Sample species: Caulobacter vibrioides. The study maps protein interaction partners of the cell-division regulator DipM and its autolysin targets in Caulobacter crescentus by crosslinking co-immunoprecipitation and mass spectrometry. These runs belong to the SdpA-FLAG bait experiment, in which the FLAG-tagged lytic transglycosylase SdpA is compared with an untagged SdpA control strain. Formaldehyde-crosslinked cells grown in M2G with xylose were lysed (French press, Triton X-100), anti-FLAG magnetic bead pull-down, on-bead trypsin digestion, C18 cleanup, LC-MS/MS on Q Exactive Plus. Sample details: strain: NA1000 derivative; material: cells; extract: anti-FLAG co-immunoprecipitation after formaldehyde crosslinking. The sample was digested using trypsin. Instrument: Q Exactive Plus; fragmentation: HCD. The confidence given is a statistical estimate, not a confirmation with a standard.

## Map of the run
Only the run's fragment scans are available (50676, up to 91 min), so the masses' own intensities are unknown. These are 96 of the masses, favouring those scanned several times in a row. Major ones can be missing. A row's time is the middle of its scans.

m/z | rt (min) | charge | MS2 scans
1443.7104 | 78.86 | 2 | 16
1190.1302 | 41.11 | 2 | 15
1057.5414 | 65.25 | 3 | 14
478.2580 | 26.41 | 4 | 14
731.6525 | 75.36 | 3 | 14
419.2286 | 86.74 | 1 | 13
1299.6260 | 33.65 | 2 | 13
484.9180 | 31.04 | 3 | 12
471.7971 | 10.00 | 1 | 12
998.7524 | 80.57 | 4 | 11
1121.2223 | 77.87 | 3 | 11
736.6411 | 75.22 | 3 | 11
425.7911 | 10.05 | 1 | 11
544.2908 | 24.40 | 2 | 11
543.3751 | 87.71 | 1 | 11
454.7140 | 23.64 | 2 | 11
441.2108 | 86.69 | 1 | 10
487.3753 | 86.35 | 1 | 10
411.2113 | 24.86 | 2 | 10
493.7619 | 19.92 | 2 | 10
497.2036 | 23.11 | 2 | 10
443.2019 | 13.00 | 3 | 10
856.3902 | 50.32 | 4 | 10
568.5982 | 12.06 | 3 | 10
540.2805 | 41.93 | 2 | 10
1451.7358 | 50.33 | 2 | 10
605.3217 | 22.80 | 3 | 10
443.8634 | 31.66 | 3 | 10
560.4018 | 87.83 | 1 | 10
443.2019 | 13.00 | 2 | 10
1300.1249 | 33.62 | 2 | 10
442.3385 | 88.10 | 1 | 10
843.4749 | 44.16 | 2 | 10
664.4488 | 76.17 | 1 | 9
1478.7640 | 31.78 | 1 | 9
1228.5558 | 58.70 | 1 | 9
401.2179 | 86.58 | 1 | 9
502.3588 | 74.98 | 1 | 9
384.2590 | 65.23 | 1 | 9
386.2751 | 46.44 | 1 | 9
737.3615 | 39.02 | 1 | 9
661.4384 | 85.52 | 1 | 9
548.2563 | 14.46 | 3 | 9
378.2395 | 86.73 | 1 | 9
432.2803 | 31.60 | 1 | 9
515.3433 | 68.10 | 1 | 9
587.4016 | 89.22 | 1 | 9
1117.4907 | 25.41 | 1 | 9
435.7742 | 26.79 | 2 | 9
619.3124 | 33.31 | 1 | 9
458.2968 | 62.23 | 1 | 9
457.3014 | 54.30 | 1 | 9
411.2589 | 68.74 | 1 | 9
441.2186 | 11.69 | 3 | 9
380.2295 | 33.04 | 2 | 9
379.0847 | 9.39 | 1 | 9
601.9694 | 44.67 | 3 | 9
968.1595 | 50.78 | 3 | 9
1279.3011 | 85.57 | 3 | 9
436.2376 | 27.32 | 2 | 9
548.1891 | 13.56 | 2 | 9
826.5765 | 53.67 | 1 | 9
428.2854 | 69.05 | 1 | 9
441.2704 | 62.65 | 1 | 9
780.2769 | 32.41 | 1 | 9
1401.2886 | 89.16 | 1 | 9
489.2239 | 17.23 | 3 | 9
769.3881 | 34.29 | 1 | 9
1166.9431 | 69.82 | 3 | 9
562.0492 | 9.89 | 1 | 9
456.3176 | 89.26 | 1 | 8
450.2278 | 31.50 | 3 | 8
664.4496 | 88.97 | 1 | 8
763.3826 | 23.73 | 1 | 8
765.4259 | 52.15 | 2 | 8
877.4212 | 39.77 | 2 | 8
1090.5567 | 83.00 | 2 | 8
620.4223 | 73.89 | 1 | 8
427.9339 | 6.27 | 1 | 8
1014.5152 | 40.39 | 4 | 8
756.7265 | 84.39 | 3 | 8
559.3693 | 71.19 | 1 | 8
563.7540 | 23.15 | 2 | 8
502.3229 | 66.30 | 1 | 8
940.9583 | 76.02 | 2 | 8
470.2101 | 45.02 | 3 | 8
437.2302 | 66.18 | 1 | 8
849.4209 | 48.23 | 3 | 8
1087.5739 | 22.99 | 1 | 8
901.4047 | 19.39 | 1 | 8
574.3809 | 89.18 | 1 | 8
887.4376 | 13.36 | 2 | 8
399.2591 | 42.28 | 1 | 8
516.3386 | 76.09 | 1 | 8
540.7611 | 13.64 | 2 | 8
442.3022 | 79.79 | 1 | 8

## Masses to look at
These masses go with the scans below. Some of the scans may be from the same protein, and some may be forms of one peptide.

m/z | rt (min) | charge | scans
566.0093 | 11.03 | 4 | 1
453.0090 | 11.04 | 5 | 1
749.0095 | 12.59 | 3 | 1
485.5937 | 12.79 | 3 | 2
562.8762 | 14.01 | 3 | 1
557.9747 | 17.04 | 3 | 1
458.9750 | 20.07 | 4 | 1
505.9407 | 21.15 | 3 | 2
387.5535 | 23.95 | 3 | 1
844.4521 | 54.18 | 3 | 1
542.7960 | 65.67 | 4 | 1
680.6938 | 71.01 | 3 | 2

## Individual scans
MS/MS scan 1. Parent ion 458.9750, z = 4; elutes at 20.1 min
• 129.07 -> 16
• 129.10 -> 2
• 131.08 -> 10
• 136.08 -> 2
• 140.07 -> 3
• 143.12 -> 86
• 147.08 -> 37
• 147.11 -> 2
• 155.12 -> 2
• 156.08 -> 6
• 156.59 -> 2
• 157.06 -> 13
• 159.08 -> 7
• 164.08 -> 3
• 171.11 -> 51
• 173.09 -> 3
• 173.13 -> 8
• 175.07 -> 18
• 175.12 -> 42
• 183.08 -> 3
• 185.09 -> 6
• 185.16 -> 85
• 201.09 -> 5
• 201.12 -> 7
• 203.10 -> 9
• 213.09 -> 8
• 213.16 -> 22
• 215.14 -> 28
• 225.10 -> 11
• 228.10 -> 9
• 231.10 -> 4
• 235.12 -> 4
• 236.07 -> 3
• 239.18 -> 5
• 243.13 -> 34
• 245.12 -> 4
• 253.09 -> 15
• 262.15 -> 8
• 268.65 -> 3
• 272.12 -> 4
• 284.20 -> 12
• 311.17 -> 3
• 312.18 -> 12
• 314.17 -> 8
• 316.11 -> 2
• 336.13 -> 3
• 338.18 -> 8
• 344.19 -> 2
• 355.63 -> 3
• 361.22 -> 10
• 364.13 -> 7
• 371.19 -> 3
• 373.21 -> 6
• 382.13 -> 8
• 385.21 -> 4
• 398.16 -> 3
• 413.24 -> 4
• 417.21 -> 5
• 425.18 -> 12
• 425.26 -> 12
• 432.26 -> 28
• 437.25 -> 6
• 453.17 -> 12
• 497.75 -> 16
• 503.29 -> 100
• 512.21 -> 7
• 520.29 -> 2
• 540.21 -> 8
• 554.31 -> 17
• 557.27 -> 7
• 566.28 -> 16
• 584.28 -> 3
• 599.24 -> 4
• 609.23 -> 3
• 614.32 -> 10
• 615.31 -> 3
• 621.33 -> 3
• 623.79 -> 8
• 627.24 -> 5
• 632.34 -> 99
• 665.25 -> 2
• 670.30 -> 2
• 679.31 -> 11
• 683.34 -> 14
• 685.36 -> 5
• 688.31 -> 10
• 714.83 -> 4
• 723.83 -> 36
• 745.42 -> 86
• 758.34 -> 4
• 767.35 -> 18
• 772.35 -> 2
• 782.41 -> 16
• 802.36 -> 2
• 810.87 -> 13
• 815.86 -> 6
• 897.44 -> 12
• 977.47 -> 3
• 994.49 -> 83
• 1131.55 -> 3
ID: VLSSAEDHPDVEELHR
Probability correct: 99%
Protein: Ferric uptake regulation protein (fur, A0A0H3C2M1)
Explained peaks: y2++ 156.59 | y1+ 175.12 | a2+ 185.16 | b2+ 213.16 | y4-H2O++ 268.65 | y2+ 312.18 | internal AED 316.11 | internal EDH-H2O 364.13 | internal EDH 382.13 | y3+ 425.26 | internal AEDH 453.17 | y8++ 497.75 | y4+ 554.31 | y9-H2O++ 557.27 | y9++ 566.28 | y10++ 623.79 | y11-H2O++ 679.31 | y5+ 683.34 | y11++ 688.31 | y12-H2O++ 714.83 | y12++ 723.83 | y13-H2O++ 758.34 | y13++ 767.35 | y6+ 782.41 | y14++ 810.87 | y7+ 897.44 | y8-NH3+ 977.47 | y8+ 994.49 | y9+ 1131.55
Likely also present: AVIEAAVSR, charge 2, m/z 458.27; its peaks: b2+ 171.11 | y2+ 262.15 | b3+ 284.20 | y3+ 361.22 | b4+ 413.24 | y4+ 432.26 | y5+ 503.29 | y6+ 632.34 | y7+ 745.42

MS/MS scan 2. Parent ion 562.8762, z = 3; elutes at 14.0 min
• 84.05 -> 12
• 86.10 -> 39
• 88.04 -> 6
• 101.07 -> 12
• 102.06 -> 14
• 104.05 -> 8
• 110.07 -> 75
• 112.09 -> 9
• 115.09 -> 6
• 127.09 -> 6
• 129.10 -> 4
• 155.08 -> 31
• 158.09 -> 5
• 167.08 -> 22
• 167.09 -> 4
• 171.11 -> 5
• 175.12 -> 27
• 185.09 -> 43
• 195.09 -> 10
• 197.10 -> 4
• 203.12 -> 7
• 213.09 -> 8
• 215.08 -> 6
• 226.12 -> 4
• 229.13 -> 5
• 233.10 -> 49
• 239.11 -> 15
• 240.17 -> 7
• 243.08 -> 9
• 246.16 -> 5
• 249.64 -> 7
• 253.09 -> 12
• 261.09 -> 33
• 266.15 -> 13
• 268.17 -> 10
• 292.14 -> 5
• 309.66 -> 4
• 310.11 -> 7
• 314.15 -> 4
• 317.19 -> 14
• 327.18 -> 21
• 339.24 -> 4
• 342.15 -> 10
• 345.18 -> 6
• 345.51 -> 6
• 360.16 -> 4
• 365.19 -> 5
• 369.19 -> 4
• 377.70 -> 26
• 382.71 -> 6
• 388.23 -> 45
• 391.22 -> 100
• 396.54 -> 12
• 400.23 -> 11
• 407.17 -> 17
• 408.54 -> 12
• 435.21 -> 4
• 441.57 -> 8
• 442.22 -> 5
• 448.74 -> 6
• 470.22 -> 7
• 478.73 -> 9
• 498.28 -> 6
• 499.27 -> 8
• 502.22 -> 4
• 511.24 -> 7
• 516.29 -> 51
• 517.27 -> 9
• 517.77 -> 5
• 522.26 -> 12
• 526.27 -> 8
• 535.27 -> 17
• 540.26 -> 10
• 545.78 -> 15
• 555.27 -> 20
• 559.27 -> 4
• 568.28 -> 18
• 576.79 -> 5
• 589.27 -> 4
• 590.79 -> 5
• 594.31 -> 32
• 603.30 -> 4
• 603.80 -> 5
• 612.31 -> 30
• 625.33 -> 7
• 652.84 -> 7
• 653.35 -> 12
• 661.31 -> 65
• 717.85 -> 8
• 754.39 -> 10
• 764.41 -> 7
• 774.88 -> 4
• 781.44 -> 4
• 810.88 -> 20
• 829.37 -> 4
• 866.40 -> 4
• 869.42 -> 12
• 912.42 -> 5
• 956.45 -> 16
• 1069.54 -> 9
ID: none found

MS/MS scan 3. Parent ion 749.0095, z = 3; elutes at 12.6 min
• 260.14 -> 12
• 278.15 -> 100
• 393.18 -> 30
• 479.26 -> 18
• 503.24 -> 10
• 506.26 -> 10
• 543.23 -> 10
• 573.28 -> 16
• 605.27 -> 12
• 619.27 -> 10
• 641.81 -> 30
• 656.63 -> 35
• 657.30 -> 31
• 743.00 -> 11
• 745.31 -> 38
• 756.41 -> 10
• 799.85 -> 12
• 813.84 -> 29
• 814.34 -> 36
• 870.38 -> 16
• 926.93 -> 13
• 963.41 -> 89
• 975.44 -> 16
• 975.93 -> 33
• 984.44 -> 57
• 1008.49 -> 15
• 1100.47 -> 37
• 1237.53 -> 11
ID: SRYEQSPDHHHDHLIDMK
Probability correct: 90%
Protein: Ferric uptake regulation protein (fur, A0A0H3C2M1)
Explained peaks: y2-H2O+ 260.14 | y2+ 278.15 | y3+ 393.18 | internal DHLI 479.26 | internal HDHL 503.24 | y4+ 506.26 | y9++ 573.28 | b10++ 619.27 | y10++ 641.81 | parent-H2O+++ 743.00 | b12++ 745.31 | y6+ 756.41 | b13++ 813.84 | b13++ isotope 814.34 | b14++ 870.38 | b15++ 926.93 | b8+ 963.41 | b16-H2O++ 975.44 | b16-NH3++ 975.93 | b16++ 984.44 | y8+ 1008.49 | b9+ 1100.47 | b10+ 1237.53

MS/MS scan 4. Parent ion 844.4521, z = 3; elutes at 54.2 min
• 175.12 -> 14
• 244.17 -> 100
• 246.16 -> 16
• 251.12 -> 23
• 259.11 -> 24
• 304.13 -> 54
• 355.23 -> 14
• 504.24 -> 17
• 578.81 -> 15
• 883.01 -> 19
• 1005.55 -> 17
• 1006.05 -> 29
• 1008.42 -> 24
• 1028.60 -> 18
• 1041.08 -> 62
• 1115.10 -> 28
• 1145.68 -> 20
ID: TAMFANMSASLIKHEQIVTTLPK
Probability correct: 90%
Protein: Large ribosomal subunit protein bL17 (rplQ, B8H4G0)
Explained peaks: y2+ 244.17 | b3+ 304.13 | b5-H2O+ 504.24 | y16++ 883.01 | y18++ 1005.55 | y18++ isotope 1006.05 | y9+ 1028.60 | y19++ 1041.08

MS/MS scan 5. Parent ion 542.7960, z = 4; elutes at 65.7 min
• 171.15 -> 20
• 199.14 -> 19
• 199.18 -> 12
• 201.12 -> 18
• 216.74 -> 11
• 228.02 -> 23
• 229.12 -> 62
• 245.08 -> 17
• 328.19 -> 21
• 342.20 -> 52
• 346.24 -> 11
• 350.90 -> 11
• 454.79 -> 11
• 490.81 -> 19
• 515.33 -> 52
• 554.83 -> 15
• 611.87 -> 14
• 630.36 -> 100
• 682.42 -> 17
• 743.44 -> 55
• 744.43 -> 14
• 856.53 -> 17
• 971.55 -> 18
ID: VVEFVDEEIEALQHAIAKK
Probability correct: 90%
Protein: Ferric uptake regulation protein (fur, A0A0H3C2M1)
Explained peaks: a2+ 171.15 | b2+ 199.14 | b3+ 328.19 | y3+ 346.24 | y8++ 454.79 | y10++ 554.83

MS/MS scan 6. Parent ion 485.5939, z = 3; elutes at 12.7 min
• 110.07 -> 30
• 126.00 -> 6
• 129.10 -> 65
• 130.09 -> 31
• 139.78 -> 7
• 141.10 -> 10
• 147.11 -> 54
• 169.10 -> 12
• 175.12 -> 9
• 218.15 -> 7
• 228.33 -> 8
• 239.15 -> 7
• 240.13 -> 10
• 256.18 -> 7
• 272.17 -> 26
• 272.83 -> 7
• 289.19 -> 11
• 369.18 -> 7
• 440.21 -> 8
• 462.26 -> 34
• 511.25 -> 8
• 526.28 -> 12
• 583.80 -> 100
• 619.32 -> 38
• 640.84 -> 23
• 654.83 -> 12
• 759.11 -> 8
ID: VRLPDRADQDAAK
Probability correct: 99%
Protein: Lysine--tRNA ligase (lysS, B8GXH3)
Explained peaks: y1-H2O+ 129.10 | y1-NH3+ 130.09 | y1+ 147.11 | y2+ 218.15 | b2-NH3+ 239.15 | b2+ 256.18 | y3+ 289.19 | b8++ 462.26 | b9++ 526.28 | b10++ 583.80 | b11++ 619.32 | b12++ 654.83

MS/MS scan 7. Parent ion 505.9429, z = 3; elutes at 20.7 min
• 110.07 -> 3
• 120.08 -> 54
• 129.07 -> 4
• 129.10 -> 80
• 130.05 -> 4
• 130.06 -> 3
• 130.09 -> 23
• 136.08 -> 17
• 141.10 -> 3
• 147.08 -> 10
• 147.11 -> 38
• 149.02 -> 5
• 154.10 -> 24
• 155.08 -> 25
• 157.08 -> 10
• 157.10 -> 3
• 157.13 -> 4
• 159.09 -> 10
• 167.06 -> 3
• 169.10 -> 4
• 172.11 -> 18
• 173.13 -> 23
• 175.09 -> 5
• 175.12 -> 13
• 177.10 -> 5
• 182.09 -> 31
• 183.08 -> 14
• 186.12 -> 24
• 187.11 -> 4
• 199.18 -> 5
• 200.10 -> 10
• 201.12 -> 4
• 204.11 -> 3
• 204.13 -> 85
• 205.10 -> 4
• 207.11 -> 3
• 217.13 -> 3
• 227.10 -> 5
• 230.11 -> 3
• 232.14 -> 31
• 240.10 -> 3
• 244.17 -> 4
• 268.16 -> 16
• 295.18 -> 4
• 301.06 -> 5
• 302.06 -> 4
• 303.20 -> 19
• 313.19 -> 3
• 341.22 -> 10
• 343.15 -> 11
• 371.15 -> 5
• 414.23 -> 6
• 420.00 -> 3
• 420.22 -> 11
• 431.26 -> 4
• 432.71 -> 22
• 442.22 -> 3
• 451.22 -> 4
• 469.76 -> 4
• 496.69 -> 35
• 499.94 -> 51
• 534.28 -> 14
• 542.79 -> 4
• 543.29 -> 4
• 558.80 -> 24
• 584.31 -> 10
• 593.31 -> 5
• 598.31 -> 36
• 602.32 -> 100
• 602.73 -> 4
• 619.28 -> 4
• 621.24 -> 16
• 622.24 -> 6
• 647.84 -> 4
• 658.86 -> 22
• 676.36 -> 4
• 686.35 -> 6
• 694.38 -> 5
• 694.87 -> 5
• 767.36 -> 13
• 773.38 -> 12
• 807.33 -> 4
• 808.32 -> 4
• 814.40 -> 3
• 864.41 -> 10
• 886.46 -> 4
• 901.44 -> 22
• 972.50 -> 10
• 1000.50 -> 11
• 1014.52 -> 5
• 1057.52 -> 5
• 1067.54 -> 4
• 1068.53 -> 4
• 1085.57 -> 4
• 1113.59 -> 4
ID: QAISSVRDVEQVGK
Probability correct: 99%
Protein: Large ribosomal subunit protein bL17 (rplQ, B8H4G0)
Explained peaks: y1-H2O+ 129.10 | y1-NH3+ 130.09 | y1+ 147.11 | internal VG 157.10 | a2+ 172.11 | internal IS-CO 173.13 | b2-H2O+ 182.09 | b2-NH3+ 183.08 | y2-H2O+ 186.12 | y2-NH3+ 187.11 | b2+ 200.10 | internal IS 201.12 | y2+ 204.13 | b3-H2O+ 295.18 | y3+ 303.20 | b3+ 313.19 | y4-NH3+ 414.23 | b8-H2O++ 420.22 | y4+ 431.26 | b9-H2O++ 469.76 | parent-H2O+++ 499.94 | b10-H2O++ 534.28 | b10++ 543.29 | y10++ 558.80 | y11-H2O++ 593.31 | b11-H2O++ 598.31 | y11++ 602.32 | b12-H2O++ 647.84 | y12++ 658.86 | b13-H2O++ 676.36 | y13++ 694.38 | b10-H2O+ 1067.54 | b10-NH3+ 1068.53 | b10+ 1085.57

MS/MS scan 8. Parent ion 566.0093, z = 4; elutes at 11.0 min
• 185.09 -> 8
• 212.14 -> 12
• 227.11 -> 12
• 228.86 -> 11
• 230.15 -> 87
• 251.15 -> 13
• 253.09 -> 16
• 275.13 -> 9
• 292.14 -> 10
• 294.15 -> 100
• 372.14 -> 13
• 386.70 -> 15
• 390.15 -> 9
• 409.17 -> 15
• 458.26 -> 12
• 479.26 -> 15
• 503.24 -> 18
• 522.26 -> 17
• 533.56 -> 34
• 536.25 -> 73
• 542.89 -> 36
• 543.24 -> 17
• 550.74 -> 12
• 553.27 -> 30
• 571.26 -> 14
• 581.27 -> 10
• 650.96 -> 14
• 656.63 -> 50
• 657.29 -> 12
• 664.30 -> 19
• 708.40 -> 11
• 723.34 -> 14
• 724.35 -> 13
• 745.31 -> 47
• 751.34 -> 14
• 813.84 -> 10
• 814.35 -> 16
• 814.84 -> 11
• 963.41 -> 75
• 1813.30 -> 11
Relative to scan 3, the neutral mass is about 16.00 Da heavier. The peaks in common include that scan's b8+, b12++ and b13++. Shifted by that mass, divided by the ion's charge: that scan's y2+ to 294.15, y3+ to 409.17, y4+ to 522.26, y9++ to 581.27.
ID: SRYEQSPDHHHDHLIDM(ox)K
Probability correct: 99%
Protein: Ferric uptake regulation protein (fur, A0A0H3C2M1)
Explained peaks: internal SP 185.09 | b2-NH3+ 227.11 | y2-CH4SO+ 230.15 | internal HL 251.15 | internal DH 253.09 | internal HH 275.13 | y2+ 294.15 | y6++ 386.70 | internal DHH 390.15 | y3+ 409.17 | y4-CH4SO+ 458.26 | internal DHLI 479.26 | internal HDHL 503.24 | y4+ 522.26 | b4+ 536.25 | b13+++ 542.89 | b9++ 550.74 | y9++ 581.27 | b16+++ 656.63 | b5+ 664.30 | y6-CH4SO+ 708.40 | a6+ 723.34 | b12++ 745.31 | b6+ 751.34 | b13++ 813.84 | b13++ isotope 814.35 | b8+ 963.41

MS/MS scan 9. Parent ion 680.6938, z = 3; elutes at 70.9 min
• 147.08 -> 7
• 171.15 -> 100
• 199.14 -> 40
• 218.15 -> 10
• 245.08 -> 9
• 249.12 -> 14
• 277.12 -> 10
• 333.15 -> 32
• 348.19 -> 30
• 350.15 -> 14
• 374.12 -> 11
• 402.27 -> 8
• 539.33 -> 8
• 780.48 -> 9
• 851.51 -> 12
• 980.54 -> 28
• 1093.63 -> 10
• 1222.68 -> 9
ID: VVEFVDEEIEALQHAIAK
Probability correct: 99%
Protein: Ferric uptake regulation protein (fur, A0A0H3C2M1)
Explained peaks: a2+ 171.15 | b2+ 199.14 | y2+ 218.15 | internal DE 245.08 | internal EF-CO 249.12 | internal EF 277.12 | internal DEE 374.12 | y4+ 402.27 | y5+ 539.33 | y7+ 780.48 | y8+ 851.51 | y9+ 980.54 | y10+ 1093.63 | y11+ 1222.68

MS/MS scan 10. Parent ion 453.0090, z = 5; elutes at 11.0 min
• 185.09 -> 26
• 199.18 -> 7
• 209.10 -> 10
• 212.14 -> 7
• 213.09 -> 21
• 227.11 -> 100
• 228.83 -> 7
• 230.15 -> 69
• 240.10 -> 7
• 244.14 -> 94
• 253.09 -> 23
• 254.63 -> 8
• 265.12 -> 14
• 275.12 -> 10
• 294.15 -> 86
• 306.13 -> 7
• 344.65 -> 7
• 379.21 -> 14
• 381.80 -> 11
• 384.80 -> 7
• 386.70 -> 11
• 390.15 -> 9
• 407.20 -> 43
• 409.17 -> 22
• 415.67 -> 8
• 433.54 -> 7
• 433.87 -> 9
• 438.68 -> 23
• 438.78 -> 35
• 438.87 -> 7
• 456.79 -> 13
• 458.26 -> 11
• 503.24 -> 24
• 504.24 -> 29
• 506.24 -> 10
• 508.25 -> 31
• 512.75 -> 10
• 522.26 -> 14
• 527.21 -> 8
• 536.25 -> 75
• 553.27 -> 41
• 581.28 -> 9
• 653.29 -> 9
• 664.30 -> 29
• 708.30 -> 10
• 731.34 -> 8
The same neutral mass as scan 8, at another charge and at about the same time. The peaks in common include that scan's b4+, b5+, y2+, y3+, y4+, y6++ and y9++.
ID: SRYEQSPDHHHDHLIDM(ox)K
Probability correct: 99%
Protein: Ferric uptake regulation protein (fur, A0A0H3C2M1)
Explained peaks: internal SP 185.09 | internal PD 213.09 | b2-NH3+ 227.11 | y2-CH4SO+ 230.15 | b2+ 244.14 | internal DH 253.09 | internal HH 275.12 | y2+ 294.15 | a3+ 379.21 | y6++ 386.70 | internal DHH 390.15 | b3+ 407.20 | y3+ 409.17 | y10+++ 433.54 | y10+++ isotope 433.87 | y4-CH4SO+ 458.26 | internal HDHL 503.24 | y12+++ 504.24 | a4+ 508.25 | y8++ 512.75 | y4+ 522.26 | internal DHHH 527.21 | b4+ 536.25 | y9++ 581.28 | b5+ 664.30

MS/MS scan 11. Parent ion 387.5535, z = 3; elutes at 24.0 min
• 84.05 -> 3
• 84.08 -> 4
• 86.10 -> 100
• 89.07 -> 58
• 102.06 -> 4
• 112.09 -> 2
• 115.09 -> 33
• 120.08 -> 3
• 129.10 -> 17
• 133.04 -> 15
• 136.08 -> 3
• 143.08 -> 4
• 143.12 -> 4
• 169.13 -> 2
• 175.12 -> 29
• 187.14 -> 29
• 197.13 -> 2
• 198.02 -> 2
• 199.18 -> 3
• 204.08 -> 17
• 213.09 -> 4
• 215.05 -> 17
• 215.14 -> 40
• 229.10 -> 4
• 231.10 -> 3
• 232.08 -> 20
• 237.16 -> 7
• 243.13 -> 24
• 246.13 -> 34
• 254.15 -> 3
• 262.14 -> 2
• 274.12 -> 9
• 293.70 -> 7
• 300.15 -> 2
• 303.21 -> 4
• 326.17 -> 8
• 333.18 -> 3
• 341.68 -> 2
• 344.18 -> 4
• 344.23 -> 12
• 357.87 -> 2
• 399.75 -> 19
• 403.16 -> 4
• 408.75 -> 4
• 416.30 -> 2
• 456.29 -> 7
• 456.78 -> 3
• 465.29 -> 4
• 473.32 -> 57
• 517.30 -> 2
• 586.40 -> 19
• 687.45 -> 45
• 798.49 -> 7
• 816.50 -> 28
ID: AC(cam)LETIGLKR
Probability correct: 99%
Protein: 6,7-dimethyl-8-ribityllumazine synthase 2 (ribH2, Q9A8J4)
Explained peaks: imm. E-H2O 84.05 | imm. K-NH3 84.08 | imm. L/I 86.10 | imm. E 102.06 | imm. R-NH3 112.09 | imm. C(cam) 133.04 | y1+ 175.12 | internal TI-CO 187.14 | internal TI-H2O 197.13 | a2+ 204.08 | internal ET-H2O 213.09 | internal TI 215.14 | internal ET 231.10 | b2+ 232.08 | y4++ 237.16 | internal LE 243.13 | internal C(cam)L-CO 246.13 | internal C(cam)L 274.12 | y5++ 293.70 | y2+ 303.21 | internal LET-H2O 326.17 | internal LET 344.18 | y6++ 344.23 | y7-H2O++ 399.75 | internal C(cam)LE 403.16 | y7++ 408.75 | y3+ 416.30 | y4-NH3+ 456.29 | y8-NH3++ 456.78 | y8++ 465.29 | y4+ 473.32 | y5+ 586.40 | y6+ 687.45 | y7-H2O+ 798.49 | y7+ 816.50

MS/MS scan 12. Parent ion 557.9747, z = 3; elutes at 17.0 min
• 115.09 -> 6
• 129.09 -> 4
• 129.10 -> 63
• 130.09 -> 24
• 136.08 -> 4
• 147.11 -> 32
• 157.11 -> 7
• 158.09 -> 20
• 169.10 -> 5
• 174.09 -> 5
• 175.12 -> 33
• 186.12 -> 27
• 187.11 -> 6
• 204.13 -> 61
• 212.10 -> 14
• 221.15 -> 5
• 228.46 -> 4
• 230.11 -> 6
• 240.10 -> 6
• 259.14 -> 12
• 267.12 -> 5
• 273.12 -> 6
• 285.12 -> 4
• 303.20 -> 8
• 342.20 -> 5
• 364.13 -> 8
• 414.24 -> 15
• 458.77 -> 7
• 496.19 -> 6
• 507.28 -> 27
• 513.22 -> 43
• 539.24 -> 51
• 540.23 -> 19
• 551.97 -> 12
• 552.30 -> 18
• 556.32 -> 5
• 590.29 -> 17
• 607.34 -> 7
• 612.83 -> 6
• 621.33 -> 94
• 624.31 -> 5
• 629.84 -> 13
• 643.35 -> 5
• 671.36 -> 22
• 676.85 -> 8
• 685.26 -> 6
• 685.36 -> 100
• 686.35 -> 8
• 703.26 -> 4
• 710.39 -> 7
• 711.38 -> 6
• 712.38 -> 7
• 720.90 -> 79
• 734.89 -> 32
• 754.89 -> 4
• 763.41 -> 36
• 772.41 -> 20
Against scan 7, the neutral mass is about 156.10 Da heavier. Shared peaks include scan 7's y1+, y2+ and y3+. Shifted by that mass, divided by the ion's charge: scan 7's b10++ to 621.33 (b11++ here).
ID: RQAISSVRDVEQVGK
Probability correct: 99%
Protein: Large ribosomal subunit protein bL17 (rplQ, B8H4G0)
Explained peaks: y1-H2O+ 129.10 | y1-NH3+ 130.09 | y1+ 147.11 | y2-H2O+ 186.12 | y2-NH3+ 187.11 | y2+ 204.13 | y3+ 303.20 | b9++ 507.28 | parent-H2O+++ 551.97 | parent-NH3+++ 552.30 | b5+ 556.32 | b11-NH3++ 612.83 | b11++ 621.33 | b6+ 643.35 | b12-NH3++ 676.85 | b12++ 685.36 | b13++ 734.89 | b14-NH3++ 754.89 | b14++ 763.41

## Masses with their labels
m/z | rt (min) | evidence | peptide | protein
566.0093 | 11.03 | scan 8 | SRYEQSPDHHHDHLIDM(ox)K | fur
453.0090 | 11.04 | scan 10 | SRYEQSPDHHHDHLIDM(ox)K | fur
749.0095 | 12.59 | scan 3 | SRYEQSPDHHHDHLIDMK | fur
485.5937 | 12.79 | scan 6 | VRLPDRADQDAAK | lysS
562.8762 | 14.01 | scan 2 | not assigned | -
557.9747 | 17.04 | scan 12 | RQAISSVRDVEQVGK | rplQ
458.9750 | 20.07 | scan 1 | VLSSAEDHPDVEELHR | fur
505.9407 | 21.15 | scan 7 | QAISSVRDVEQVGK | rplQ
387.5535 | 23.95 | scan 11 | AC(cam)LETIGLKR | ribH2
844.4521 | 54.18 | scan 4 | TAMFANMSASLIKHEQIVTTLPK | rplQ
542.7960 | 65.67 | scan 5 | VVEFVDEEIEALQHAIAKK | fur
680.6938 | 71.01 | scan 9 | VVEFVDEEIEALQHAIAK | fur

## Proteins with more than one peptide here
- Scans 1, 3, 5, 8, 9 and 10: 4 peptides of Ferric uptake regulation protein (fur, A0A0H3C2M1). These scans cover residues 25-40, 77-94 and 98-116 of its 135 residues.
- Scans 4, 7 and 12: 3 peptides of Large ribosomal subunit protein bL17 (rplQ, B8H4G0). These scans cover residues 18-40 and 64-78 of its 137 residues.